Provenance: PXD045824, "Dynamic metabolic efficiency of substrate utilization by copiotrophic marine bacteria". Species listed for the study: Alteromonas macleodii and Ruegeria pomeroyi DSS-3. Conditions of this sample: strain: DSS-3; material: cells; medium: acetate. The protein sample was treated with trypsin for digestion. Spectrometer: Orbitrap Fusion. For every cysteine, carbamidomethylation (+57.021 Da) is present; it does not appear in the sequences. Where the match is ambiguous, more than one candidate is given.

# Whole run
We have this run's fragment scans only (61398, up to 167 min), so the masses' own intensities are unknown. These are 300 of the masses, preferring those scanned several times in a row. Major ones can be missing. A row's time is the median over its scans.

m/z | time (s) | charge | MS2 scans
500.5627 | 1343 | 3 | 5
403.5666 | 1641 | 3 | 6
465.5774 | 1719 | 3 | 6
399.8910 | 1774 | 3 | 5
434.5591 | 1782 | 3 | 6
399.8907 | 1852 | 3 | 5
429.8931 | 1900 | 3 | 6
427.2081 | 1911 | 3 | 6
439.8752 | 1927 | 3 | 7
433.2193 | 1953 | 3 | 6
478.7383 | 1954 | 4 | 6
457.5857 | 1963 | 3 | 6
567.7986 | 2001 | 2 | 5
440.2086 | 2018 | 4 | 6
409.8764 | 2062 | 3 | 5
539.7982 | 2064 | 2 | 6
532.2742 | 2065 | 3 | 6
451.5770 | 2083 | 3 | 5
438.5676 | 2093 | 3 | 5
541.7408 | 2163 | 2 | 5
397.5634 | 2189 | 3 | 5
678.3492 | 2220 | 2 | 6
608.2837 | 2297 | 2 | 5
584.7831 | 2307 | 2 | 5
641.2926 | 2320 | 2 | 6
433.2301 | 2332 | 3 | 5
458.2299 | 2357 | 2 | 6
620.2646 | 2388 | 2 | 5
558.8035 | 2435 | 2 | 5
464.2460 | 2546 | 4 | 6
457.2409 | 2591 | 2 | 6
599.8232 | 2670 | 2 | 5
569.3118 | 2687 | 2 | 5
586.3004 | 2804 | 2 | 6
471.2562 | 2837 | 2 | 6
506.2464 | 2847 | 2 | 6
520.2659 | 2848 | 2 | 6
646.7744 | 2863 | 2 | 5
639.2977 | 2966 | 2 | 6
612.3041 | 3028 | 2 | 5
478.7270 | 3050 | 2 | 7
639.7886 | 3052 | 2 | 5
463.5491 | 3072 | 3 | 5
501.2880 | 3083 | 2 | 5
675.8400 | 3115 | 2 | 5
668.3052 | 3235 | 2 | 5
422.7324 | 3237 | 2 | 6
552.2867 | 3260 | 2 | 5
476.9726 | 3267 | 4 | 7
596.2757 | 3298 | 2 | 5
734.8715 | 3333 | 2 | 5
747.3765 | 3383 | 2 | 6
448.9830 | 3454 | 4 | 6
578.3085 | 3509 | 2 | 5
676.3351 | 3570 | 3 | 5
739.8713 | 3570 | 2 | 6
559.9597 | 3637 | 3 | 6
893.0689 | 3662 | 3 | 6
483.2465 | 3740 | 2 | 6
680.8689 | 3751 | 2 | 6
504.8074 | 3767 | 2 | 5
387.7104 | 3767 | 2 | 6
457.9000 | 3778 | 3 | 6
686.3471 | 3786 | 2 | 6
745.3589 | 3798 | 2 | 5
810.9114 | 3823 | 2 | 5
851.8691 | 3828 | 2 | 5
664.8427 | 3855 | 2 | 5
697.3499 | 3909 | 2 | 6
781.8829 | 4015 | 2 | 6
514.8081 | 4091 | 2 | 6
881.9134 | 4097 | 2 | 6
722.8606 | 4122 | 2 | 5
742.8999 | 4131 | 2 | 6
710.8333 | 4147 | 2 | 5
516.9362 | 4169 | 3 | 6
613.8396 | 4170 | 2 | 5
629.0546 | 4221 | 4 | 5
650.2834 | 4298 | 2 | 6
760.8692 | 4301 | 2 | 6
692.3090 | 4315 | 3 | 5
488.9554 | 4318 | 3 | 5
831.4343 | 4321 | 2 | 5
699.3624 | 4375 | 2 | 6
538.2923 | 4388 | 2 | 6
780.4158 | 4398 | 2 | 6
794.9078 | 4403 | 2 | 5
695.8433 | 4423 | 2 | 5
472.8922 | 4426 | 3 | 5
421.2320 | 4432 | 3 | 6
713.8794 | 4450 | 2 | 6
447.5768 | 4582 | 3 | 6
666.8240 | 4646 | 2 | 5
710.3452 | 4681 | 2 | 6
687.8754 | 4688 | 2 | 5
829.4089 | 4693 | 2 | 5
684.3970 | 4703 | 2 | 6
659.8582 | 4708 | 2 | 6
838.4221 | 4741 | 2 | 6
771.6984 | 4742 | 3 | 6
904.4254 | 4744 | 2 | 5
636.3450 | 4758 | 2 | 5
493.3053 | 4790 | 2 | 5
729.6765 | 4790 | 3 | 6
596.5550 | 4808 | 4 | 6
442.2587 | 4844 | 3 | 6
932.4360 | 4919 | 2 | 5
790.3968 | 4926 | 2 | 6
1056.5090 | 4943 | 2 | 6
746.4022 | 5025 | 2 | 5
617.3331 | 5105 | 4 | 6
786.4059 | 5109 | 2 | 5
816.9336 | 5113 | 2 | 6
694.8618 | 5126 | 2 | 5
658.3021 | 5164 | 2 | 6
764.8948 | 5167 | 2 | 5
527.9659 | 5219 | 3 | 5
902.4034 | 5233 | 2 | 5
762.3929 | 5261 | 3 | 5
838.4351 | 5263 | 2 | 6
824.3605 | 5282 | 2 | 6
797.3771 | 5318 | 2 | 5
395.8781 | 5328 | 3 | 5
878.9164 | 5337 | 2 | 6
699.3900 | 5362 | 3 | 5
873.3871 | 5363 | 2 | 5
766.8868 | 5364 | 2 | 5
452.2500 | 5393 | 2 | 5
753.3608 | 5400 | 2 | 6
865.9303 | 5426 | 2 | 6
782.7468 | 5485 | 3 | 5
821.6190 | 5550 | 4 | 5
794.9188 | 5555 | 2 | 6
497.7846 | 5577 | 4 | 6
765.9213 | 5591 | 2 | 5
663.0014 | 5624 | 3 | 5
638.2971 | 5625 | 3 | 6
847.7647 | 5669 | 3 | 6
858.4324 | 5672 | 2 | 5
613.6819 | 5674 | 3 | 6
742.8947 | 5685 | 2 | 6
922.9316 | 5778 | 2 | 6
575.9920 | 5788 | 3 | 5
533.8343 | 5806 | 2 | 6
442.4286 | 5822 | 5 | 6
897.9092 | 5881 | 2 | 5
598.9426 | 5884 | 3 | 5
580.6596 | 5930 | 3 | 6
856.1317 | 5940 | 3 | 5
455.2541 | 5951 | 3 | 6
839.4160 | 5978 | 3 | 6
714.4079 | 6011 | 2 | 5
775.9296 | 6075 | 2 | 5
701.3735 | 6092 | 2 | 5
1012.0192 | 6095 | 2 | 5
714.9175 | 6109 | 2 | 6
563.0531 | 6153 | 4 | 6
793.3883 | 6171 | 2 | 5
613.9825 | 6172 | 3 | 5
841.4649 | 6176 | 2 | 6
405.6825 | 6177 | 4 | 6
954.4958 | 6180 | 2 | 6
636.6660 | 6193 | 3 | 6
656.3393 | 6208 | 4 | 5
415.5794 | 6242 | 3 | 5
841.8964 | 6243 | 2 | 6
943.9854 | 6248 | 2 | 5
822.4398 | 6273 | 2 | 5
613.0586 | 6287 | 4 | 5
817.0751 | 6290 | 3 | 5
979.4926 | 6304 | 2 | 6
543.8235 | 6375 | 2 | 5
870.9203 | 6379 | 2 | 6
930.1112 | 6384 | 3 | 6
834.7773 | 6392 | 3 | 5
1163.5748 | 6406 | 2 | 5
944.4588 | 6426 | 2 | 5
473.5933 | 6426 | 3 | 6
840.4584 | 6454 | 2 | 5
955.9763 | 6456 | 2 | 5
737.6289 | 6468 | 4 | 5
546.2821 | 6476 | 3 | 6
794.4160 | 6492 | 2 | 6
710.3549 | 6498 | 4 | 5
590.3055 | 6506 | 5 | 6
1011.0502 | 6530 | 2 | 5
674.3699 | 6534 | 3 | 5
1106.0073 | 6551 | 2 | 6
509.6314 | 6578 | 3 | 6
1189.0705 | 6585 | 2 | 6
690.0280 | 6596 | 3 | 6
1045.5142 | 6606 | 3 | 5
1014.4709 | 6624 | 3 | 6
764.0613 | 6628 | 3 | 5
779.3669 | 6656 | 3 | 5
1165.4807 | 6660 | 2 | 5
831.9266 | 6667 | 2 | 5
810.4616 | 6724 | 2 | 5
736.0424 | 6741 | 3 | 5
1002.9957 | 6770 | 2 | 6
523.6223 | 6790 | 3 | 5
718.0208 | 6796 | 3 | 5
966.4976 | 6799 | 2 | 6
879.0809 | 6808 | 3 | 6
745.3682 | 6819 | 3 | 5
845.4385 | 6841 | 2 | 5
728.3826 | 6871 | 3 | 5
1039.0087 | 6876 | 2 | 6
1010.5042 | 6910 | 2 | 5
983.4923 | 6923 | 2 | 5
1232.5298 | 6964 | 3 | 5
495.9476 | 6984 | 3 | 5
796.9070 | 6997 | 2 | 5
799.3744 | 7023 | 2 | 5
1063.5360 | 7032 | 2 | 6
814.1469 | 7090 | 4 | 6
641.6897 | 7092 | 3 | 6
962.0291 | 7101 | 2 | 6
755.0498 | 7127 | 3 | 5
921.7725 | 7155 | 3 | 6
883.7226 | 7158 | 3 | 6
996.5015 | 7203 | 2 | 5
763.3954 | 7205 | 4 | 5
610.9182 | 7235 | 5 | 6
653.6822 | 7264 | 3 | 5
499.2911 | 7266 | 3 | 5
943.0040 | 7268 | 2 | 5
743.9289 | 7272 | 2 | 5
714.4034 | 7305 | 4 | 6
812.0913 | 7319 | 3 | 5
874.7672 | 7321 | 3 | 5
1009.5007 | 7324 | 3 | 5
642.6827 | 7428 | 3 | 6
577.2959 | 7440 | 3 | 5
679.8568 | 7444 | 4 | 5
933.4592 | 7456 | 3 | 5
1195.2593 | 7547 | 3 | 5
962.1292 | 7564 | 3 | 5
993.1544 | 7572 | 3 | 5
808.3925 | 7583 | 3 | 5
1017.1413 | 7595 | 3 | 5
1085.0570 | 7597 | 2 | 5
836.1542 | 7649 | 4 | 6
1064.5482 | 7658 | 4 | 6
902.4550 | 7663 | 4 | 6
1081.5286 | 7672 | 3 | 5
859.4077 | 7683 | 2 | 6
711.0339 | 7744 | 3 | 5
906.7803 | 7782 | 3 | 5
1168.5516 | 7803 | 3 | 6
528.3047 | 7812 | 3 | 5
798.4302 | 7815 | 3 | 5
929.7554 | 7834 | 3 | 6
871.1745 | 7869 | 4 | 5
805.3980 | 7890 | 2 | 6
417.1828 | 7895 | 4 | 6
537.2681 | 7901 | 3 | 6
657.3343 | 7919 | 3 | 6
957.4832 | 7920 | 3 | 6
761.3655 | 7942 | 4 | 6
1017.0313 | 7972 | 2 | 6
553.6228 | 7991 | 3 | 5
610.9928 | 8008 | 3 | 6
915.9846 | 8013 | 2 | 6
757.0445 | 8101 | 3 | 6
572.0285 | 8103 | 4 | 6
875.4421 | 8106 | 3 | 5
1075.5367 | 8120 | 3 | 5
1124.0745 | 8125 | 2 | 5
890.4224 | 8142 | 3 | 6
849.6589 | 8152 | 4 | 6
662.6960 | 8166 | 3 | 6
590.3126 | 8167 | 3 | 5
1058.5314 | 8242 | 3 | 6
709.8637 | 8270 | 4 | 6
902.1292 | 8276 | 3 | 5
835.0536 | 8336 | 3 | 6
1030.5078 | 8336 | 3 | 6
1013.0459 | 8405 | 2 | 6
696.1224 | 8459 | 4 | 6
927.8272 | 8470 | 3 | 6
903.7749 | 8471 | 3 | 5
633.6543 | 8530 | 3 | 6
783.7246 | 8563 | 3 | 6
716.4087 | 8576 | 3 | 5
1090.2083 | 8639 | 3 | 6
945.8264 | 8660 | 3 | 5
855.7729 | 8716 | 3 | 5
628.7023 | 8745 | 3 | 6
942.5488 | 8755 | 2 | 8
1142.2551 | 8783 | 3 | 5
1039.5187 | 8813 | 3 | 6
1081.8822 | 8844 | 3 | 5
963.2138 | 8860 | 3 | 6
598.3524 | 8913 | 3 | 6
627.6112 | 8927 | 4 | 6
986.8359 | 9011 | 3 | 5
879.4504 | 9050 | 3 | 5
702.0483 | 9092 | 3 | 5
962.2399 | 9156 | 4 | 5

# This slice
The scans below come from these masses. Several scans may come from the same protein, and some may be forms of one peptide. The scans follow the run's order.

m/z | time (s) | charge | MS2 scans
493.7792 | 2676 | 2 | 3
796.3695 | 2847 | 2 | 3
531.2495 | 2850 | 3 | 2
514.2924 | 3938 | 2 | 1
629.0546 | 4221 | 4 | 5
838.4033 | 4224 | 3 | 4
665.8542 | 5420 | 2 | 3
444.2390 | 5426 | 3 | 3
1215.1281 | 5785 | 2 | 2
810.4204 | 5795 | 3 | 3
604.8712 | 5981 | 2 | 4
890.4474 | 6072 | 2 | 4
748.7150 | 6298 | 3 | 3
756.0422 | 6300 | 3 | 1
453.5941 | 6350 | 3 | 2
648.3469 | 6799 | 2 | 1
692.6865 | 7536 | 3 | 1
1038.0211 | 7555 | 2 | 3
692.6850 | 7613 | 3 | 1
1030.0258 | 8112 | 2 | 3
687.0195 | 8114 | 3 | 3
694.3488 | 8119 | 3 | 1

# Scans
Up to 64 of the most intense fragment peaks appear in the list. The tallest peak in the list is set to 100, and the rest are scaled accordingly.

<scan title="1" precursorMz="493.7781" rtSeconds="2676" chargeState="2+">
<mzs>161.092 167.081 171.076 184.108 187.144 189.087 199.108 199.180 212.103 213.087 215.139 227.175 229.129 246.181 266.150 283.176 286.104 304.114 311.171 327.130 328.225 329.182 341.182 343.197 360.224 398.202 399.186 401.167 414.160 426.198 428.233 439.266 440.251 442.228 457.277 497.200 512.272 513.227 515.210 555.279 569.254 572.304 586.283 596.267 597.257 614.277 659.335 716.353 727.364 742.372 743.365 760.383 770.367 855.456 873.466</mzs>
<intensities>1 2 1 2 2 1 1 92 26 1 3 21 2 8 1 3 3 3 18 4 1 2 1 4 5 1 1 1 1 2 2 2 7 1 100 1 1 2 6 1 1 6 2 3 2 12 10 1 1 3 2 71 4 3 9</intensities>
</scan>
Suggested sequence: IITSDPNVK [very high, 99%]
Assigned peaks:
161.092: internal TS-CO
171.076: internal TS-H2O
184.108: internal PN-CO
187.144: internal IT-CO
189.087: internal TS
199.180: a2
212.103: internal PN
213.087: internal DP
215.139: internal IT
227.175: b2
246.181: y2
286.104: internal TSD-H2O
304.114: internal TSD
311.171: internal PNV
327.130: internal DPN
328.225: b3
343.197: y3-NH3
360.224: y3
401.167: internal TSDP
414.160: internal SDPN
426.198: internal DPNV
428.233: y8-H2O 2+
439.266: y4-H2O
440.251: y4-NH3
457.277: y4
512.272: b5-H2O
555.279: y5-NH3
572.304: y5
659.335: y6
742.372: y7-H2O
760.383: y7
855.456: y8-H2O
873.466: y8

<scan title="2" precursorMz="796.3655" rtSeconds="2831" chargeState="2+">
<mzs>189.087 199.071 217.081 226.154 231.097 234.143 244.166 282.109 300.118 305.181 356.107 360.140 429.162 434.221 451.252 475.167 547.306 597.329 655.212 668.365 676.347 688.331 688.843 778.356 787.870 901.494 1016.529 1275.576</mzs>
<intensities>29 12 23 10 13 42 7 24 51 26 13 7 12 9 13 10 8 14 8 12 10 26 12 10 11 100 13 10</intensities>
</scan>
Suggested sequence: DTTEEDPKELEASK [high, 90%]
Assigned peaks:
189.087: a2
199.071: b2-H2O
217.081: b2
226.154: internal PK
231.097: internal TE
234.143: y2
300.118: b3-H2O
305.181: y3
360.140: internal TEE
429.162: b4-H2O
434.221: y4
451.252: y8 2+
475.167: internal TEED
547.306: y5
676.347: y6
688.331: y12 2+
901.494: y8
1016.529: y9

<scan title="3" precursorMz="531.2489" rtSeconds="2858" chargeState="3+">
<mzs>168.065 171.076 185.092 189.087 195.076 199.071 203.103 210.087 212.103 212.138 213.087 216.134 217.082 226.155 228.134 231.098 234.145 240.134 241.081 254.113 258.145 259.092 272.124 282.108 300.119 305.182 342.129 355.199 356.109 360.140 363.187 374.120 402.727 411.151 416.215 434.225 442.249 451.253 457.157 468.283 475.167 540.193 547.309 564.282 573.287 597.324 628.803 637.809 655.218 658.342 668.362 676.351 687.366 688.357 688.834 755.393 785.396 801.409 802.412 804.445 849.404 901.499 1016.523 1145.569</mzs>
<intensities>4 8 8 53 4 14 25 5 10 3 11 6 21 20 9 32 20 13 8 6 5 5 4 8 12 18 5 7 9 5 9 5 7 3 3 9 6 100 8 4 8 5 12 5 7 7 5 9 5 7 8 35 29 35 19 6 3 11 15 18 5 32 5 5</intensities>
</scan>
Same neutral mass as scan 2, in a different charge state and at about the same time. Shared peaks include that scan's y2, y3, y4, y5, y6, y8, y8 2+ and y9.
Suggested sequence: DTTEEDPKELEASK [very high, 99%]
Assigned peaks:
185.092: internal DP-CO
189.087: a2
199.071: b2-H2O
203.103: internal TT
213.087: internal DP
216.134: y2-H2O
217.082: b2
226.155: internal PK
231.098: internal TE
234.145: y2
241.081: internal EE-H2O
259.092: internal EE
300.119: b3-H2O
305.182: y3
342.129: internal EDP
355.199: internal PKE
356.109: internal EED-H2O
360.140: internal TEE
374.120: internal EED
402.727: y7 2+
416.215: y4-H2O
434.225: y4
442.249: y8-H2O 2+
451.253: y8 2+
468.283: internal PKEL
475.167: internal TEED
547.309: y5
564.282: y10-H2O 2+
573.287: y10 2+
597.324: internal PKELE
628.803: y11-H2O 2+
637.809: y11 2+
658.342: y6-H2O
668.362: internal PKELEA
676.351: y6
804.445: y7
901.499: y8
1016.523: y9
1145.569: y10
Probable second peptide in the scan: GSINPNISEK (2+, m/z 529.78): b3 258.145, y3 363.187, y6 687.366, y7 801.409

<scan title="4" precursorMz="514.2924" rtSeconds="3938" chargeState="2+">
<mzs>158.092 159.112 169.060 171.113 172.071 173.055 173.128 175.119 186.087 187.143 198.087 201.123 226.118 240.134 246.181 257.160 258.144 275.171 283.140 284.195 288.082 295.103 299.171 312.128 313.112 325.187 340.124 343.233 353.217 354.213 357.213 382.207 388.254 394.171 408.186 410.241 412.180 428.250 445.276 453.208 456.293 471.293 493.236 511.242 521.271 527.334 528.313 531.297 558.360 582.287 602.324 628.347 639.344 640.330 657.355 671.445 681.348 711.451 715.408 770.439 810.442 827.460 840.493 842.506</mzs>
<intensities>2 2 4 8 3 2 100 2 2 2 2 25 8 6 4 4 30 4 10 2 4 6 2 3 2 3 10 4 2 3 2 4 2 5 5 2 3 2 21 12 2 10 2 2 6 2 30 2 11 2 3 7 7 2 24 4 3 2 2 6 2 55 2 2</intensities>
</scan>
Suggested sequence: SLGLEGPQVK [very high, 99%]
Assigned peaks:
171.113: internal LG
173.128: a2
201.123: b2
226.118: internal PQ
240.134: b3-H2O
246.181: y2
258.144: b3
283.140: internal GPQ
284.195: internal LGL
325.187: internal PQV
353.217: b4-H2O
357.213: y3-NH3
382.207: internal GPQV
412.180: internal EGPQ
471.293: y4
528.313: y5
639.344: y6-H2O
640.330: y6-NH3
657.355: y6
770.439: y7
810.442: y8-NH3
827.460: y8

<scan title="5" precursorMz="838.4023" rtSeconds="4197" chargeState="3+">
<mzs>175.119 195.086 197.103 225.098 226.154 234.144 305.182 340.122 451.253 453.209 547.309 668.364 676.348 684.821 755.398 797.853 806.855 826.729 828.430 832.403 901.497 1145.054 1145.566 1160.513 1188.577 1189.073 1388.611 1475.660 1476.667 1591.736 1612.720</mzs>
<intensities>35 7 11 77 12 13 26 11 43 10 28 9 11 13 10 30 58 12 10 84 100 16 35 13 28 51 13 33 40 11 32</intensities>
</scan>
Against scan 3, this peptide measures about 921.46 Da heavier. The peaks in common include that scan's y2, y3, y5, y6, y8, y8 2+ and y10.
Suggested sequence: HSDIAELRDTTEEDPKELEASK [very high, 99%]
Assigned peaks:
197.103: a2
225.098: b2
226.154: internal PK
234.144: y2
305.182: y3
340.122: b3
451.253: y8 2+
453.209: b4
547.309: y5
668.364: internal PKELEA
676.348: y6
684.821: b12 2+
797.853: b14-H2O 2+
806.855: b14 2+
832.403: prec-H2O 3+
901.497: y8
1145.054: y20 2+
1145.566: y10
1188.577: y21 2+
1189.073: y21 2+ isotope
1591.736: y14
1612.720: b14

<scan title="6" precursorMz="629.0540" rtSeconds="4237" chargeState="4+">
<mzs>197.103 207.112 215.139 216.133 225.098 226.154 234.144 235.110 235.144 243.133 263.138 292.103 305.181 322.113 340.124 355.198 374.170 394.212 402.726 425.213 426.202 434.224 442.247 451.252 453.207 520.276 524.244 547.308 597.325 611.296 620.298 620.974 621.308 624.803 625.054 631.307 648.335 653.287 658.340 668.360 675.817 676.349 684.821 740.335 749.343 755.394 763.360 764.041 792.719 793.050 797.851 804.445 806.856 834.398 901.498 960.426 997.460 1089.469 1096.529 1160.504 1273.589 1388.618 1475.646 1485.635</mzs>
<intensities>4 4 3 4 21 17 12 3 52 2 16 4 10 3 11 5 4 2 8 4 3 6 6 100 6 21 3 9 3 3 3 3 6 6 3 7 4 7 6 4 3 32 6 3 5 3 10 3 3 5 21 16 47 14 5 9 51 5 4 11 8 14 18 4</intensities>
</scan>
Same neutral mass as scan 5, at another charge. The peaks in common include that scan's b12 2+, b14 2+, y2, y3, y5, y6, y8 and y8 2+.
Suggested sequence: HSDIAELRDTTEEDPKELEASK [very high, 99%]
Assigned peaks:
197.103: a2
215.139: internal EL-CO
216.133: y2-H2O
225.098: b2
226.154: internal PK
234.144: y2
243.133: internal EL
305.181: y3
322.113: b3-H2O
340.124: b3
355.198: internal PKE
394.212: y7-NH3 2+
402.726: y7 2+
425.213: a4
434.224: y4
442.247: y8-H2O 2+
451.252: y8 2+
453.207: b4
524.244: b5
547.308: y5
597.325: internal PKELE
611.296: b11-H2O 2+
620.298: b11 2+
620.974: y16 3+
621.308: y16 3+ isotope
624.803: prec-NH3 4+
625.054: prec-NH3 4+ isotope
653.287: b6
658.340: y6-H2O
668.360: internal PKELEA
675.817: b12-H2O 2+
676.349: y6
684.821: b12 2+
740.335: b13-H2O 2+
749.343: b13 2+
792.719: y21 3+
793.050: y21 3+ isotope
797.851: b14-H2O 2+
804.445: y7
806.856: b14 2+
901.498: y8

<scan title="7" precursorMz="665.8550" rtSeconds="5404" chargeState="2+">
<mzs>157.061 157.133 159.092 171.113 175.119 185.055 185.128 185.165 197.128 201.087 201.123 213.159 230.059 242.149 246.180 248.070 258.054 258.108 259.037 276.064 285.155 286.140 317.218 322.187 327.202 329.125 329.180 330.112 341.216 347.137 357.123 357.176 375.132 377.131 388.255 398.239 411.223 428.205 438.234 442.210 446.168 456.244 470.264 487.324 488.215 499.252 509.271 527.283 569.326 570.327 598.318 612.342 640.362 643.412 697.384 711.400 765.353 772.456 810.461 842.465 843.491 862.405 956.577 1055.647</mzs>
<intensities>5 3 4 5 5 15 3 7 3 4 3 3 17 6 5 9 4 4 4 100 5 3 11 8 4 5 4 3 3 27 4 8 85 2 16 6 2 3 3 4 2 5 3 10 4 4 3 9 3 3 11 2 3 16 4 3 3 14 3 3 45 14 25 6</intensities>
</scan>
Suggested sequence: CDVIAEGVVAAVK [very high, 99%]
Assigned peaks:
157.133: internal IA-CO
171.113: internal VA
185.128: internal IA
185.165: internal VI-CO
201.087: internal AE
213.159: internal VI
242.149: internal VAA
246.180: y2
248.070: a2
258.054: b2-H2O
258.108: internal AEG
276.064: b2
286.140: internal EGV
317.218: y3
327.202: internal GVVA
341.216: internal VVAA
347.137: a3
357.123: b3-H2O
357.176: internal AEGV
375.132: b3
388.255: y4
487.324: y5
488.215: b4
643.412: y7
772.456: y8
843.491: y9
956.577: y10
1055.647: y11

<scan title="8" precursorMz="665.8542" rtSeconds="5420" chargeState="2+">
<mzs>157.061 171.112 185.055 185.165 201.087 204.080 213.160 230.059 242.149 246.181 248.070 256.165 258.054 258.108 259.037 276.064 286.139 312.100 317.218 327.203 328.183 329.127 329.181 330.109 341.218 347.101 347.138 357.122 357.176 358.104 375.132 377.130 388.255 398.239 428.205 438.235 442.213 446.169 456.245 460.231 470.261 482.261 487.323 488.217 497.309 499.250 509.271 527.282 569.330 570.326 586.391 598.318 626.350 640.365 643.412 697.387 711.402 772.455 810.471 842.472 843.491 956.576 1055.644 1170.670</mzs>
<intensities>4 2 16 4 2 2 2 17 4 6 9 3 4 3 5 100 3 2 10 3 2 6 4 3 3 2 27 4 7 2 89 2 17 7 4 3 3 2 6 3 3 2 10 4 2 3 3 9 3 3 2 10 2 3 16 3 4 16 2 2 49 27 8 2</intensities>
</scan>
Same precursor as scan 7 and at about the same time. Shared peaks include scan 7's y3, y4, y5, y7, y8, y9, y10 and y11.
Suggested sequence: CDVIAEGVVAAVK [very high, 99%]
Assigned peaks:
171.112: internal VA
185.165: internal VI-CO
201.087: internal AE
213.160: internal VI
242.149: internal VAA
246.181: y2
248.070: a2
256.165: internal GVV
258.054: b2-H2O
258.108: internal AEG
276.064: b2
286.139: internal EGV
317.218: y3
327.203: internal GVVA
341.218: internal VVAA
347.138: a3
357.122: b3-H2O
357.176: internal AEGV
375.132: b3
388.255: y4
487.323: y5
488.217: b4
586.391: y6
643.412: y7
772.455: y8
843.491: y9
956.576: y10
1055.644: y11
1170.670: y12

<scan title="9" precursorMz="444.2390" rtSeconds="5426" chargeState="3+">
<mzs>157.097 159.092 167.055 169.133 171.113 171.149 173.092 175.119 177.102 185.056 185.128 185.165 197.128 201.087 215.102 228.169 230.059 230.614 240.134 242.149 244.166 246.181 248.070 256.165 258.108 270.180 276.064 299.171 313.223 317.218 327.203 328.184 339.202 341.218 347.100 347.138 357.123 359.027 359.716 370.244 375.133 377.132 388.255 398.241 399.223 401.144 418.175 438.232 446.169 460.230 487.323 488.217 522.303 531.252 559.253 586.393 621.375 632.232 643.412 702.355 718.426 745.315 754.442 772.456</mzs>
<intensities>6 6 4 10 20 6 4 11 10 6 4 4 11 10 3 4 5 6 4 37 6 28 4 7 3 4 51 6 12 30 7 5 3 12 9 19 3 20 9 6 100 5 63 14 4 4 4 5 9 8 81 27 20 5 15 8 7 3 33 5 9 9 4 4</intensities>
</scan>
The same neutral mass as scan 7, at another charge and at about the same time. The peaks in common include scan 7's b3, b4, y2, y3, y4, y5, y7 and y8.
Suggested sequence: CDVIAEGVVAAVK [very high, 99%]
Assigned peaks:
157.097: internal GV
171.113: internal VA
173.092: internal AE-CO
185.128: internal IA
201.087: internal AE
215.102: internal DV
228.169: y2-H2O
242.149: internal VAA
244.166: y5 2+
246.181: y2
248.070: a2
256.165: internal GVV
258.108: internal AEG
270.180: internal VVA
276.064: b2
317.218: y3
327.203: internal GVVA
328.184: internal DVI
341.218: internal VVAA
347.138: a3
357.123: b3-H2O
370.244: y4-H2O
375.133: b3
388.255: y4
399.223: internal DVIA
438.232: prec-H2O 3+
487.323: y5
488.217: b4
559.253: b5
586.393: y6
643.412: y7
745.315: b7
754.442: y8-H2O
772.456: y8

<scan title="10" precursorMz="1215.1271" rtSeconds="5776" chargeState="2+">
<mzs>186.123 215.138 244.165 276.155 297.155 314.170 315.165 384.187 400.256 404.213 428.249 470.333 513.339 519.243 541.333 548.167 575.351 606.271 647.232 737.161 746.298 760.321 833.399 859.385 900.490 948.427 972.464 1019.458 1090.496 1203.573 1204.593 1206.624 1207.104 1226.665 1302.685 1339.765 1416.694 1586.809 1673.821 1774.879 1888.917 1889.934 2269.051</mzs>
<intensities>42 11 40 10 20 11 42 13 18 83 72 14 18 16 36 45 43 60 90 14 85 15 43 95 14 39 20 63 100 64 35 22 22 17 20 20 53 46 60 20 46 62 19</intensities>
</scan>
Suggested sequence: GKEIINTSGLNVIAADNLSDGAEK [very high, 99%]
Assigned peaks:
186.123: b2
276.155: y2
297.155: b3-H2O
315.165: b3
400.256: a4
404.213: y4
428.249: b4
513.339: a5
519.243: y5
541.333: b5
606.271: y6
833.399: y8
948.427: y9
1019.458: y10
1090.496: y11
1203.573: y12
1206.624: prec-NH3 2+
1226.665: b12
1339.765: b13
1416.694: y14
1586.809: y16
1673.821: y17
1774.879: y18
1888.917: y19
1889.934: y19 isotope

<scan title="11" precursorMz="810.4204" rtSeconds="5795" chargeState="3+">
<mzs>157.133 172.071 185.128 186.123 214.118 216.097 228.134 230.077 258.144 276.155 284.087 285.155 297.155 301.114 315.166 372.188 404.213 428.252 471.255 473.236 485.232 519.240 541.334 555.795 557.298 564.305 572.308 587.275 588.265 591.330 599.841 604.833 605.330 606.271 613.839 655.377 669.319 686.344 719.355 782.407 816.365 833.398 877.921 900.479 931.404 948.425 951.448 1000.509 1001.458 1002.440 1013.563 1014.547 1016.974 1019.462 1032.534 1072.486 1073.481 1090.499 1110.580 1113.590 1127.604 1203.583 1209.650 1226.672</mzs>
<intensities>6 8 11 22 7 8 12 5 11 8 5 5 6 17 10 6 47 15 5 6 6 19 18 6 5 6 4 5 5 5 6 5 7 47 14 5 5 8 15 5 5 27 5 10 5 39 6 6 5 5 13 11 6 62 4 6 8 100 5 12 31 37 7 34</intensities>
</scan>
Same neutral mass as scan 10, in a different charge state and at about the same time. The peaks in common include that scan's y4, y5, y6, y8, y9, y10, y11 and y12.
Suggested sequence: GKEIINTSGLNVIAADNLSDGAEK [very high, 99%]
Assigned peaks:
157.133: internal IA-CO
185.128: internal IA
186.123: b2
214.118: internal NV
216.097: internal NT
228.134: internal IN
230.077: internal DN
258.144: y2-H2O
276.155: y2
285.155: internal GLN
297.155: b3-H2O
301.114: internal ADN
315.166: b3
372.188: internal SGLN
404.213: y4
428.252: b4
519.240: y5
541.334: b5
555.795: b11-NH3 2+
564.305: b11 2+
588.265: y6-H2O
604.833: b12-H2O 2+
605.330: b12-NH3 2+
606.271: y6
613.839: b12 2+
655.377: b6
719.355: y7
816.365: y8-NH3
833.398: y8
900.479: b9
931.404: y9-NH3
948.425: y9
1001.458: y10-H2O
1002.440: y10-NH3
1013.563: b10
1019.462: y10
1072.486: y11-H2O
1073.481: y11-NH3
1090.499: y11
1110.580: b11-NH3
1127.604: b11
1203.583: y12
1209.650: b12-NH3
1226.672: b12

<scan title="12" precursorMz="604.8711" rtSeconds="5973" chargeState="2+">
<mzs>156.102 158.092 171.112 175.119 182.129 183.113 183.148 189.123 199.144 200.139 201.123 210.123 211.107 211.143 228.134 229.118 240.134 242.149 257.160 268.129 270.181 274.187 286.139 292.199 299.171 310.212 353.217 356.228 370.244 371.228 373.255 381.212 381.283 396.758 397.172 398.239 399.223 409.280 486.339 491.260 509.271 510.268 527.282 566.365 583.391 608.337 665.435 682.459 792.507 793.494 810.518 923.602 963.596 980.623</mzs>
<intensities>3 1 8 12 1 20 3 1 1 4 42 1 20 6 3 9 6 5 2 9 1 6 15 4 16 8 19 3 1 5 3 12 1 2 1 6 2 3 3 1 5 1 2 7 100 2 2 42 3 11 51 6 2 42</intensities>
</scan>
Suggested sequence: EVGLQVPLVVR [very high, 99%]
Assigned peaks:
158.092: y1-NH3
171.112: internal GL
175.119: y1
183.148: internal PL-CO
199.144: internal VV
200.139: internal QV-CO
201.123: a2
211.107: b2-H2O
211.143: internal PL
228.134: internal QV
229.118: b2
242.149: internal LQ
257.160: y2-NH3
268.129: b3-H2O
270.181: internal VGL
274.187: y2
286.139: b3
292.199: y5 2+
299.171: internal GLQ
310.212: internal VPL
356.228: y3-NH3
371.228: a4
373.255: y3
381.212: b4-H2O
398.239: internal VGLQ
399.223: b4
409.280: internal VPLV
486.339: y4
509.271: b5-H2O
527.282: b5
566.365: y5-NH3
583.391: y5
608.337: b6-H2O
665.435: y6-NH3
682.459: y6
793.494: y7-NH3
810.518: y7
923.602: y8
963.596: y9-NH3
980.623: y9

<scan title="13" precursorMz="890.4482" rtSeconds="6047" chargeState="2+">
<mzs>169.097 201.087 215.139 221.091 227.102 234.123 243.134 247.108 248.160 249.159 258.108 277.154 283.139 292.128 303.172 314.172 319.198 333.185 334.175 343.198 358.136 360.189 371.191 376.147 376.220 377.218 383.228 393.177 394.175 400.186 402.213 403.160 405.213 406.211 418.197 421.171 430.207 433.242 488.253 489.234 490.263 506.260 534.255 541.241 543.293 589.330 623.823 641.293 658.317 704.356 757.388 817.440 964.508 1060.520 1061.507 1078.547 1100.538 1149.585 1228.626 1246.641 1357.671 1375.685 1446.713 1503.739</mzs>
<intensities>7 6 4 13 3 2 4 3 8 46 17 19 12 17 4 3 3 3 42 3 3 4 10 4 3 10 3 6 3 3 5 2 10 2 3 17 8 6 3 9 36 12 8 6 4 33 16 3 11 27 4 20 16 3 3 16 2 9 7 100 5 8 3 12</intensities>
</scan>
Suggested sequence: LYGAEPANFLDVGGGATK [very high, 99%]
Assigned peaks:
169.097: internal PA
201.087: internal AE
221.091: internal YG
227.102: internal EP
248.160: y2
249.159: a2
258.108: internal GAE
277.154: b2
283.139: internal PAN
292.128: internal YGA
319.198: y3
334.175: b3
376.220: y4
377.218: a4
405.213: b4
421.171: internal YGAE
430.207: internal PANF
433.242: y5
490.263: y6
506.260: a5
534.255: b5
543.293: internal PANFL
589.330: y7
623.823: y13 2+
658.317: internal PANFLD
704.356: y8
817.440: y9
964.508: y10
1078.547: y11
1149.585: y12
1228.626: y13-H2O
1246.641: y13
1357.671: y14-H2O
1375.685: y14
1446.713: y15
1503.739: y16

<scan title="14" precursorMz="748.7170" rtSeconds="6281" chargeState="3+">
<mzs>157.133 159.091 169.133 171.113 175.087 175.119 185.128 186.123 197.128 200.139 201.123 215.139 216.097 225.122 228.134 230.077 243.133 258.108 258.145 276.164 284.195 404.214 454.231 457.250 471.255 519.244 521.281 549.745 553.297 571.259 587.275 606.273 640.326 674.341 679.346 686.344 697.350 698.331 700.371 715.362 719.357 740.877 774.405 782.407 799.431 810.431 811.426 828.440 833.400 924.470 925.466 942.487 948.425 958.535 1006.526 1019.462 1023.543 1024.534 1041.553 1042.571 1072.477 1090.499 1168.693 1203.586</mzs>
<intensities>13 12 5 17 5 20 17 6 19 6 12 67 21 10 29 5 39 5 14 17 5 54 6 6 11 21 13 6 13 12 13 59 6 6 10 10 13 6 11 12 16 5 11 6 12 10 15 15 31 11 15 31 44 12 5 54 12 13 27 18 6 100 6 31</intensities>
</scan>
Against scan 11, this peptide measures about 185.11 Da lighter. Shared peaks include scan 11's y5, y6, y7, y8, y9, y10, y11 and y12. Moved by the same mass: scan 11's b9 to 715.362 (b7 here), b10 to 828.440 (b8 here), b11 to 942.487 (b9 here), b12 to 1041.553 (b10 here).
Suggested sequence: EIINTSGLNVIAADNLSDGAEK [very high, 99%]
Assigned peaks:
157.133: internal IA-CO
171.113: internal GL
185.128: internal IA
200.139: internal IN-CO
201.123: internal LS
215.139: a2
216.097: internal NT
225.122: b2-H2O
228.134: internal IN
230.077: internal DN
243.133: b2
258.108: internal AAD
258.145: y2-H2O
284.195: internal VIA
404.214: y4
519.244: y5
553.297: b5-H2O
606.273: y6
640.326: b6-H2O
697.350: b7-H2O
698.331: b7-NH3
715.362: b7
719.357: y7
810.431: b8-H2O
811.426: b8-NH3
828.440: b8
833.400: y8
924.470: b9-H2O
925.466: b9-NH3
942.487: b9
948.425: y9
1019.462: y10
1023.543: b10-H2O
1024.534: b10-NH3
1041.553: b10
1090.499: y11
1203.586: y12

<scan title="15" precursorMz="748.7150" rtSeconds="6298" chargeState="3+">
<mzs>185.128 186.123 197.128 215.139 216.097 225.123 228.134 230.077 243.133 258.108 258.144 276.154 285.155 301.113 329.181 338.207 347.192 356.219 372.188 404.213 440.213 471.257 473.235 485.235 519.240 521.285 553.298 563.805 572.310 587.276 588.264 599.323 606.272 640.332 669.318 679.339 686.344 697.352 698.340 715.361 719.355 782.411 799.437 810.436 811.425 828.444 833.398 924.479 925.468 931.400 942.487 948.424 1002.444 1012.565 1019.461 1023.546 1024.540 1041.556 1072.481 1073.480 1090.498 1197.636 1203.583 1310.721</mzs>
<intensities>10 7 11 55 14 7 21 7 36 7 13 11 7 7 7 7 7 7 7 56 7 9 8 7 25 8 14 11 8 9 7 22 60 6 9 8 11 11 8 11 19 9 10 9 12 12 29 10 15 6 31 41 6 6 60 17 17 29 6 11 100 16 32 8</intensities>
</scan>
The same precursor as scan 14 and at about the same time. Recurring here: scan 14's y5, y6, y7, y8, y9, y10, y11 and y12.
Suggested sequence: EIINTSGLNVIAADNLSDGAEK [very high, 99%]
Assigned peaks:
185.128: internal IA
215.139: a2
216.097: internal NT
225.123: b2-H2O
228.134: internal IN
230.077: internal DN
243.133: b2
258.108: internal AAD
258.144: y2-H2O
276.154: y2
285.155: internal GLN
301.113: internal ADN
329.181: y3-H2O
338.207: b3-H2O
347.192: y3
356.219: b3
372.188: internal SGLN
404.213: y4
519.240: y5
553.298: b5-H2O
588.264: y6-H2O
606.272: y6
640.332: b6-H2O
697.352: b7-H2O
698.340: b7-NH3
715.361: b7
719.355: y7
810.436: b8-H2O
811.425: b8-NH3
828.444: b8
833.398: y8
924.479: b9-H2O
925.468: b9-NH3
931.400: y9-NH3
942.487: b9
948.424: y9
1002.444: y10-NH3
1019.461: y10
1023.546: b10-H2O
1041.556: b10
1072.481: y11-H2O
1073.480: y11-NH3
1090.498: y11
1203.583: y12

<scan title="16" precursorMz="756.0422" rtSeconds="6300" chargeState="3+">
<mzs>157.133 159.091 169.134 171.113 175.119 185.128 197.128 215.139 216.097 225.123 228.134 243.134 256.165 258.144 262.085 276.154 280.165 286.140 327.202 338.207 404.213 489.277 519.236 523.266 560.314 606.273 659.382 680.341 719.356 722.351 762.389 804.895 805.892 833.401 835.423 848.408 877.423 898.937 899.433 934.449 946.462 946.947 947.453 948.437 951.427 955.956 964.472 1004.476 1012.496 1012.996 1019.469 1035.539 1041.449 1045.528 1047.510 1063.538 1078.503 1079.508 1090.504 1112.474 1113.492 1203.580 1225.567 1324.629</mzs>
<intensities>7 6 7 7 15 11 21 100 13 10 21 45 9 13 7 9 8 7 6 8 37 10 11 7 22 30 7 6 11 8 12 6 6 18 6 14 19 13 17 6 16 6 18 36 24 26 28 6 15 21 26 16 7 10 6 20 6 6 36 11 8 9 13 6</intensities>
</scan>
Suggested sequence: none found

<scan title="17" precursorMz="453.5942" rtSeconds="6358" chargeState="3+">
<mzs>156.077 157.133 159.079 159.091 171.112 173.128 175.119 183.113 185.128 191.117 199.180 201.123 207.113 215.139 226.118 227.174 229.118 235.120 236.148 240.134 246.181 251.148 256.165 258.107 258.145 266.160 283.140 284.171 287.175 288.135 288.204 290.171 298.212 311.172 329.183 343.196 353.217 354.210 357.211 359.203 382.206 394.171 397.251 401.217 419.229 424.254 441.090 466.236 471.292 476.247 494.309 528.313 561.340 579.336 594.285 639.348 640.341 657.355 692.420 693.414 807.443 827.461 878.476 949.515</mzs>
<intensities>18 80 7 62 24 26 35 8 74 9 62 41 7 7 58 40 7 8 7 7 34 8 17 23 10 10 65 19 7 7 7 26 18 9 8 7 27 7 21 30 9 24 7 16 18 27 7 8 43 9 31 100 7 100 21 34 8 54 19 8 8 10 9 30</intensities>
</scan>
Relative to scan 4, the neutral mass is about 331.19 Da heavier. Shared peaks include scan 4's y2, y4, y5, y6 and y8.
Suggested sequence: IAFSLGLEGPQVK [very high, 99%]
Assigned peaks:
157.133: a2
185.128: b2
236.148: y4 2+
240.134: internal SLG-H2O
246.181: y2
258.145: internal SLG
283.140: internal GPQ
329.183: y6 2+
343.196: y10 3+
357.211: y3-NH3
382.206: internal GPQV
401.217: b4-H2O
419.229: b4
471.292: y4
528.313: y5
639.348: y6-H2O
657.355: y6
827.461: y8
Probable second peptide in the scan: ILALAADIPHLGR (3+, m/z 453.94): y1 175.119, b2 227.174, b3 298.212, y5 579.336, y6 692.420, y7 807.443, y9 949.515

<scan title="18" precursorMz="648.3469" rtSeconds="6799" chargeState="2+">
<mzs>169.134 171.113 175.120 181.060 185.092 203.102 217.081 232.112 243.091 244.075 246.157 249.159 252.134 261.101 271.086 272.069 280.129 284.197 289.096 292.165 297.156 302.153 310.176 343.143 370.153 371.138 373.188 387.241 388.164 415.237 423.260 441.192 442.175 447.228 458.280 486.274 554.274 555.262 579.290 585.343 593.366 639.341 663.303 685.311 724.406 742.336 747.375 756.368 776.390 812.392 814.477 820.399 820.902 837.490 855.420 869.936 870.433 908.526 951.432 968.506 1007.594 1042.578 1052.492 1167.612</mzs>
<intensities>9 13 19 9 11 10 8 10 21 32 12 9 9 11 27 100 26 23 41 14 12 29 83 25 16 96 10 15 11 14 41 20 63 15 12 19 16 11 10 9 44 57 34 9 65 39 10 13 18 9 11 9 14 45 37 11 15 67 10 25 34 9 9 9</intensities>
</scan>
Suggested sequence: QCVALMGLLYK [very high, 99%]
Assigned peaks:
171.113: internal VA
261.101: a2
271.086: b2-H2O
272.069: b2-NH3
284.197: internal VAL
289.096: b2
292.165: y2-H2O
302.153: internal LMG
310.176: y2
370.153: b3-H2O
371.138: b3-NH3
373.188: internal ALMG
388.164: b3
415.237: internal VALM
423.260: y3
441.192: b4-H2O
442.175: b4-NH3
554.274: b5-H2O
555.262: b5-NH3
593.366: y5
639.341: prec-H2O 2+
685.311: b6-H2O
724.406: y6
742.336: b7-H2O
837.490: y7
855.420: b8-H2O
908.526: y8
968.506: b9-H2O
1007.594: y9

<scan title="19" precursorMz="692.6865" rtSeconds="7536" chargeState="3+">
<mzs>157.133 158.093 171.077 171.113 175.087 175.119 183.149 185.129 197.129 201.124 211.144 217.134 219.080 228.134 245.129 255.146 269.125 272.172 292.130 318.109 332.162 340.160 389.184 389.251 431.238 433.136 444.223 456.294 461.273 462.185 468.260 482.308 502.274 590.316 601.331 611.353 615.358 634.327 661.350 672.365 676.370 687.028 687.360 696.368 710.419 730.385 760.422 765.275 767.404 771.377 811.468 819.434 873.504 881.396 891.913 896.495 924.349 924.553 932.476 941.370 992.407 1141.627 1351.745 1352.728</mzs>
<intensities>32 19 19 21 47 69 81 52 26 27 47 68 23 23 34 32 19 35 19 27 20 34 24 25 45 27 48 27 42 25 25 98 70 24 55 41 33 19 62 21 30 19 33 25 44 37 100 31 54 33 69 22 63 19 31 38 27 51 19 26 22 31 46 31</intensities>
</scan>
Suggested sequence: DM[Oxidation]EMLEINPLIVAEGGSLK picked at isotope +1 [low, 45%]; alternatively DMEM[Oxidation]LEINPLIVAEGGSLK picked at isotope +1 [low, 45%]
The site of the modification is ambiguous.
Assigned peaks for the first candidate:
461.273: y5
590.316: y6
661.350: y7
760.422: y8
765.275: b6
873.504: y9
992.407: b8

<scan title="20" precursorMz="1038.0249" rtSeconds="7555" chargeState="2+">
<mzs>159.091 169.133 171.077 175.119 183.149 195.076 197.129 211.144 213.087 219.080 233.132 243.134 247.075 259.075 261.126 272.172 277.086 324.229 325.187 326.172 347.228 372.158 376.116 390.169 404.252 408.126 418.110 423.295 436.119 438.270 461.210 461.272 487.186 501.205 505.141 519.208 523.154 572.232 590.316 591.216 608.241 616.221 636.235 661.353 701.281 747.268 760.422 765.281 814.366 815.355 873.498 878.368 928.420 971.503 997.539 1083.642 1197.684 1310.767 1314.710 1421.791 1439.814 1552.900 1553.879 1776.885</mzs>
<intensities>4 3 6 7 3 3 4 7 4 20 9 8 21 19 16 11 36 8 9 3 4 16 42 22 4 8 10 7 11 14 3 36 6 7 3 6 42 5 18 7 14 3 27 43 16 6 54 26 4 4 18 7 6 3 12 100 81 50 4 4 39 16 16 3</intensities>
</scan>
Suggested sequence: DMEM[Oxidation]LEINPLIVAEGGSLK [very high, 99%]
Assigned peaks:
183.149: internal PL-CO
211.144: internal PL
219.080: a2
233.132: internal M[Oxidation]L-CO
243.134: internal LE
247.075: b2
259.075: internal EM[Oxidation]-H2O
261.126: internal M[Oxidation]L
277.086: internal EM[Oxidation]
324.229: internal PLI
325.187: internal INP
347.228: y3
372.158: internal EM[Oxidation]L-H2O
376.116: b3
390.169: internal EM[Oxidation]L
404.252: y4
408.126: internal MEM[Oxidation]
423.295: internal PLIV
438.270: internal INPL
461.272: y5
505.141: b4-H2O
523.154: b4
590.316: y6
608.241: a5
636.235: b5
661.353: y7
701.281: b6-CH4SO
747.268: b6-H2O
760.422: y8
765.281: b6
814.366: b7-CH4SO
873.498: y9
878.368: b7
971.503: y18-H2O 2+
1083.642: y11
1197.684: y12
1310.767: y13
1421.791: y14-H2O
1439.814: y14
1552.900: y15

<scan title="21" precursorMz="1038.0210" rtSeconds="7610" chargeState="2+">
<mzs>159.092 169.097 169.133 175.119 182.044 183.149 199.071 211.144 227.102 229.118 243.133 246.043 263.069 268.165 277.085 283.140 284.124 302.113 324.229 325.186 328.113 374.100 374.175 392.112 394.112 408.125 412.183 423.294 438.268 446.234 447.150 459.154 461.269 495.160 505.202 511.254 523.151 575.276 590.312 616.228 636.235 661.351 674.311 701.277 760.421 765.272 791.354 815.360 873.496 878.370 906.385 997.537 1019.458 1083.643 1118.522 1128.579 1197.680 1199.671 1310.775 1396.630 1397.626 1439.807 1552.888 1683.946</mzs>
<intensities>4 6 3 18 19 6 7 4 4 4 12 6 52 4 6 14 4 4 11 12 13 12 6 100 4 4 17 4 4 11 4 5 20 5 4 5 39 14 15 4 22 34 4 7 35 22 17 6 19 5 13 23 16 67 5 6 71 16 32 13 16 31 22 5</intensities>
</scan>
Same precursor as scan 20. A modification may sit on another residue here, which would move the fragments between the two sites. Shared peaks include scan 20's y7, y8, y9, y11, y12, y13, y14 and y15.
Suggested sequence: DM[Oxidation]EMLEINPLIVAEGGSLK [very high, 99%]
Assigned peaks:
183.149: internal PL-CO
199.071: b2-CH4SO
211.144: internal PL
243.133: internal LE
263.069: b2
277.085: internal M[Oxidation]E
324.229: internal PLI
325.186: internal INP
328.113: b3-CH4SO
374.100: b3-H2O
374.175: internal EML
392.112: b3
408.125: internal M[Oxidation]EM
423.294: internal PLIV
438.268: internal INPL
459.154: b4-CH4SO
461.269: y5
495.160: a4
523.151: b4
590.312: y6
636.235: b5
661.351: y7
701.277: b6-CH4SO
760.421: y8
765.272: b6
873.496: y9
878.370: b7
1083.643: y11
1197.680: y12
1310.775: y13
1439.807: y14
1552.888: y15
1683.946: y16
Probable second peptide in the scan: ATLEMALM[Oxidation]GDGVPANEVYDVLDTDEGVDR (3+, m/z 1037.81): y1 175.119, y4 446.234, y5 575.276, y7 791.354, y9 1019.458

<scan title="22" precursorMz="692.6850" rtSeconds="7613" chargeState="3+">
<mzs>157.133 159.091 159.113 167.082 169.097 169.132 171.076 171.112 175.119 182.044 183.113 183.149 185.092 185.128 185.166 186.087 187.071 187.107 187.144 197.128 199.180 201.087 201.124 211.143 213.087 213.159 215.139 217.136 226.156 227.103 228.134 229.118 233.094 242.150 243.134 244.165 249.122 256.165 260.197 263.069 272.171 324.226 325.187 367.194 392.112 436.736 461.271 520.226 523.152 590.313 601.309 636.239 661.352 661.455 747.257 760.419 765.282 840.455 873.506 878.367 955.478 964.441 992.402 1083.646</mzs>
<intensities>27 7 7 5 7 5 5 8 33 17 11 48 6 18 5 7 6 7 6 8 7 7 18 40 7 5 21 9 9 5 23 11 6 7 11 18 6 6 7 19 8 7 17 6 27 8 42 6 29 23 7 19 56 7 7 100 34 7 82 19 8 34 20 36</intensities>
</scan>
Suggested sequence: DM[Oxidation]EMLEINPLIVAEGGSLK picked at isotope +1 [very high, 99%]
Assigned peaks:
171.112: internal VA
183.113: internal SL-H2O
183.149: internal PL-CO
185.166: internal IV-CO
187.071: internal EG
201.087: internal AE
201.124: internal SL
211.143: internal PL
213.159: internal IV
215.139: internal LE-CO
228.134: internal IN
243.134: internal LE
260.197: y2
263.069: b2
324.226: internal PLI
325.187: internal INP
392.112: b3
461.271: y5
523.152: b4
590.313: y6
636.239: b5
661.352: y7
760.419: y8
765.282: b6
873.506: y9
878.367: b7
992.402: b8
1083.646: y11

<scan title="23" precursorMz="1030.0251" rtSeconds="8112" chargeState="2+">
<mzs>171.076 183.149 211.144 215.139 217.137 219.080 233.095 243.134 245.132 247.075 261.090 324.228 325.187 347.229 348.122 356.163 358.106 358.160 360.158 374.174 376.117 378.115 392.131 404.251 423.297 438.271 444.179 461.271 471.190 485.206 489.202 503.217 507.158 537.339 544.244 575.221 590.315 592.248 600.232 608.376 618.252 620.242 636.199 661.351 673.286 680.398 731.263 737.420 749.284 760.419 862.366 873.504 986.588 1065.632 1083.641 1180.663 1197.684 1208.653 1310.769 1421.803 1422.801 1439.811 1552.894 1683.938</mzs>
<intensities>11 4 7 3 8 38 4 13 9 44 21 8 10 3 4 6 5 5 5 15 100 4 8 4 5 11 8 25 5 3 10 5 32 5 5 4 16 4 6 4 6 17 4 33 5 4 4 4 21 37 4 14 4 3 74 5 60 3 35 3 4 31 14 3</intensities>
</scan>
Compared with scan 21, this peptide measures about 15.99 Da lighter. Recurring here: that scan's y8, y9, y11, y12, y13, y14, y15 and y16. Shifted by that mass: that scan's b2 to 247.075, b3 to 376.117, b4 to 507.158, b5 to 620.242, b6 to 749.284.
Suggested sequence: DMEMLEINPLIVAEGGSLK [very high, 99%]
Assigned peaks:
183.149: internal PL-CO
211.144: internal PL
215.139: internal LE-CO
217.137: internal ML-CO
219.080: a2
233.095: internal ME-CO
243.134: internal LE
245.132: internal ML
247.075: b2
261.090: internal ME
324.228: internal PLI
325.187: internal INP
347.229: y3
348.122: a3
356.163: internal EML-H2O
358.106: b3-H2O
374.174: internal EML
376.117: b3
392.131: internal MEM
404.251: y4
423.297: internal PLIV
438.271: internal INPL
461.271: y5
503.217: internal EMLE
507.158: b4
590.315: y6
592.248: a5
620.242: b5
661.351: y7
749.284: b6
760.419: y8
862.366: b7
873.504: y9
986.588: y10
1065.632: y11-H2O
1083.641: y11
1180.663: y12-NH3
1197.684: y12
1310.769: y13
1421.803: y14-H2O
1422.801: y14-H2O isotope
1439.811: y14
1552.894: y15
1683.938: y16

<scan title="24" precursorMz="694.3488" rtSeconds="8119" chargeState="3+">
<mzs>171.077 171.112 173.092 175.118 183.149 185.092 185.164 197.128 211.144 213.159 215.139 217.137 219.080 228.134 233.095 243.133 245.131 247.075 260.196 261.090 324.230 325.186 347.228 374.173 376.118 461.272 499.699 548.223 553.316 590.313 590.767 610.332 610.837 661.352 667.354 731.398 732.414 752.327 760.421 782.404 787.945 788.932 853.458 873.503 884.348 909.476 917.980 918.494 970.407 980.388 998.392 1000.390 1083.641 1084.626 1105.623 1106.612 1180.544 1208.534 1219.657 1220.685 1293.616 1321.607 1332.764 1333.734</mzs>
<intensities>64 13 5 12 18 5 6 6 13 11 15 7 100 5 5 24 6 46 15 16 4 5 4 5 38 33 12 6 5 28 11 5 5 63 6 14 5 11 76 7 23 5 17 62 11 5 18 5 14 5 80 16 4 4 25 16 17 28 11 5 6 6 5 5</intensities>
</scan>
Suggested sequence: unassigned

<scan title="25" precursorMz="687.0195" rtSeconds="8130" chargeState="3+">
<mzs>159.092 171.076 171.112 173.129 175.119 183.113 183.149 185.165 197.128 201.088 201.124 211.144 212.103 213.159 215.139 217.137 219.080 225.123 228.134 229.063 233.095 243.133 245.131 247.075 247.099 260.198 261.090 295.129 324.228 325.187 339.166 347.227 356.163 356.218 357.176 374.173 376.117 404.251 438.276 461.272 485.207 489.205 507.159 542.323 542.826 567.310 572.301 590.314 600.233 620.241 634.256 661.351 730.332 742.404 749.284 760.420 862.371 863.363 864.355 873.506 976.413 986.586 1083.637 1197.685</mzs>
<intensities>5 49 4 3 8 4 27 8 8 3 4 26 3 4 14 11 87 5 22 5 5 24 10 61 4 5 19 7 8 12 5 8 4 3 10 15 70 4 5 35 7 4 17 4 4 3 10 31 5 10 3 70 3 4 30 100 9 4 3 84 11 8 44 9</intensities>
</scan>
The same neutral mass as scan 23, in a different charge state and at about the same time. The peaks in common include that scan's y5, y6, y7, y8, y9, y10, y11 and y12.
Suggested sequence: DMEMLEINPLIVAEGGSLK [very high, 99%]
Assigned peaks:
171.112: internal VA
173.129: internal SL-CO
183.113: internal SL-H2O
183.149: internal PL-CO
185.165: internal IV-CO
201.088: internal AE
201.124: internal SL
211.144: internal PL
212.103: internal NP
213.159: internal IV
215.139: internal LE-CO
217.137: internal ML-CO
219.080: a2
225.123: internal LE-H2O
228.134: internal IN
229.063: b2-H2O
233.095: internal ME-CO
243.133: internal LE
245.131: internal ML
247.075: b2
260.198: y2
261.090: internal ME
324.228: internal PLI
325.187: internal INP
339.166: internal EIN-H2O
347.227: y3
356.163: internal EML-H2O
356.218: internal LEI
357.176: internal EIN
374.173: internal EML
376.117: b3
404.251: y4
461.272: y5
507.159: b4
542.323: y11 2+
542.826: y11 2+ isotope
572.301: y6-H2O
590.314: y6
620.241: b5
661.351: y7
742.404: y8-H2O
749.284: b6
760.420: y8
862.371: b7
873.506: y9
976.413: b8
986.586: y10
1083.637: y11
1197.685: y12

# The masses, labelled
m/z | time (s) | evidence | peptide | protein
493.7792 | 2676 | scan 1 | IITSDPNVK | sucC
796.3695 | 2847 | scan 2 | DTTEEDPKELEASK | sucC
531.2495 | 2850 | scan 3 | DTTEEDPKELEASK | sucC
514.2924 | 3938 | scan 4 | SLGLEGPQVK | sucC
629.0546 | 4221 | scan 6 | HSDIAELRDTTEEDPKELEASK | sucC
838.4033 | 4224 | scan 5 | HSDIAELRDTTEEDPKELEASK | sucC
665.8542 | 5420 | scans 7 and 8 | CDVIAEGVVAAVK | sucC
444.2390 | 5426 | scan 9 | CDVIAEGVVAAVK | sucC
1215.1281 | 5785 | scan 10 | GKEIINTSGLNVIAADNLSDGAEK | sucC
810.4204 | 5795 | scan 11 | GKEIINTSGLNVIAADNLSDGAEK | sucC
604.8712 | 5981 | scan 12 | EVGLQVPLVVR | sucC
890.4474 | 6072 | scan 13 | LYGAEPANFLDVGGGATK | sucC
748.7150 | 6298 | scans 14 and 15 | EIINTSGLNVIAADNLSDGAEK | sucC
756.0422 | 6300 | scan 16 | no label | -
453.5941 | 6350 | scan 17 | IAFSLGLEGPQVK | sucC
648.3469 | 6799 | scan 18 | QCVALMGLLYK | sucC
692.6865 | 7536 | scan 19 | DM[Oxidation]EMLEINPLIVAEGGSLK picked at isotope +1 (site uncertain) | sucC
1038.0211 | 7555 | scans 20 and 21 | DMEM[Oxidation]LEINPLIVAEGGSLK | sucC
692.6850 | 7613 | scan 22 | DM[Oxidation]EMLEINPLIVAEGGSLK picked at isotope +1 | sucC
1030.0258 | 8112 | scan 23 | DMEMLEINPLIVAEGGSLK | sucC
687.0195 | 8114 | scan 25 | DMEMLEINPLIVAEGGSLK | sucC
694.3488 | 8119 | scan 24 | no label | -

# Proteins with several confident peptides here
- Scans 1, 2, 3, 4, 5, 6, 7, 8, 9, 10, 11, 12, 13, 14, 15, 17, 18, 19, 20, 21, 22, 23 and 25: 12 peptides of Succinate--CoA ligase [ADP-forming] subunit beta (sucC, Q5LXC4). These scans cover residues 173-196, 202-220, 236-257, 288-305, 314-322, 335-358 and 367-390 of its 397 residues.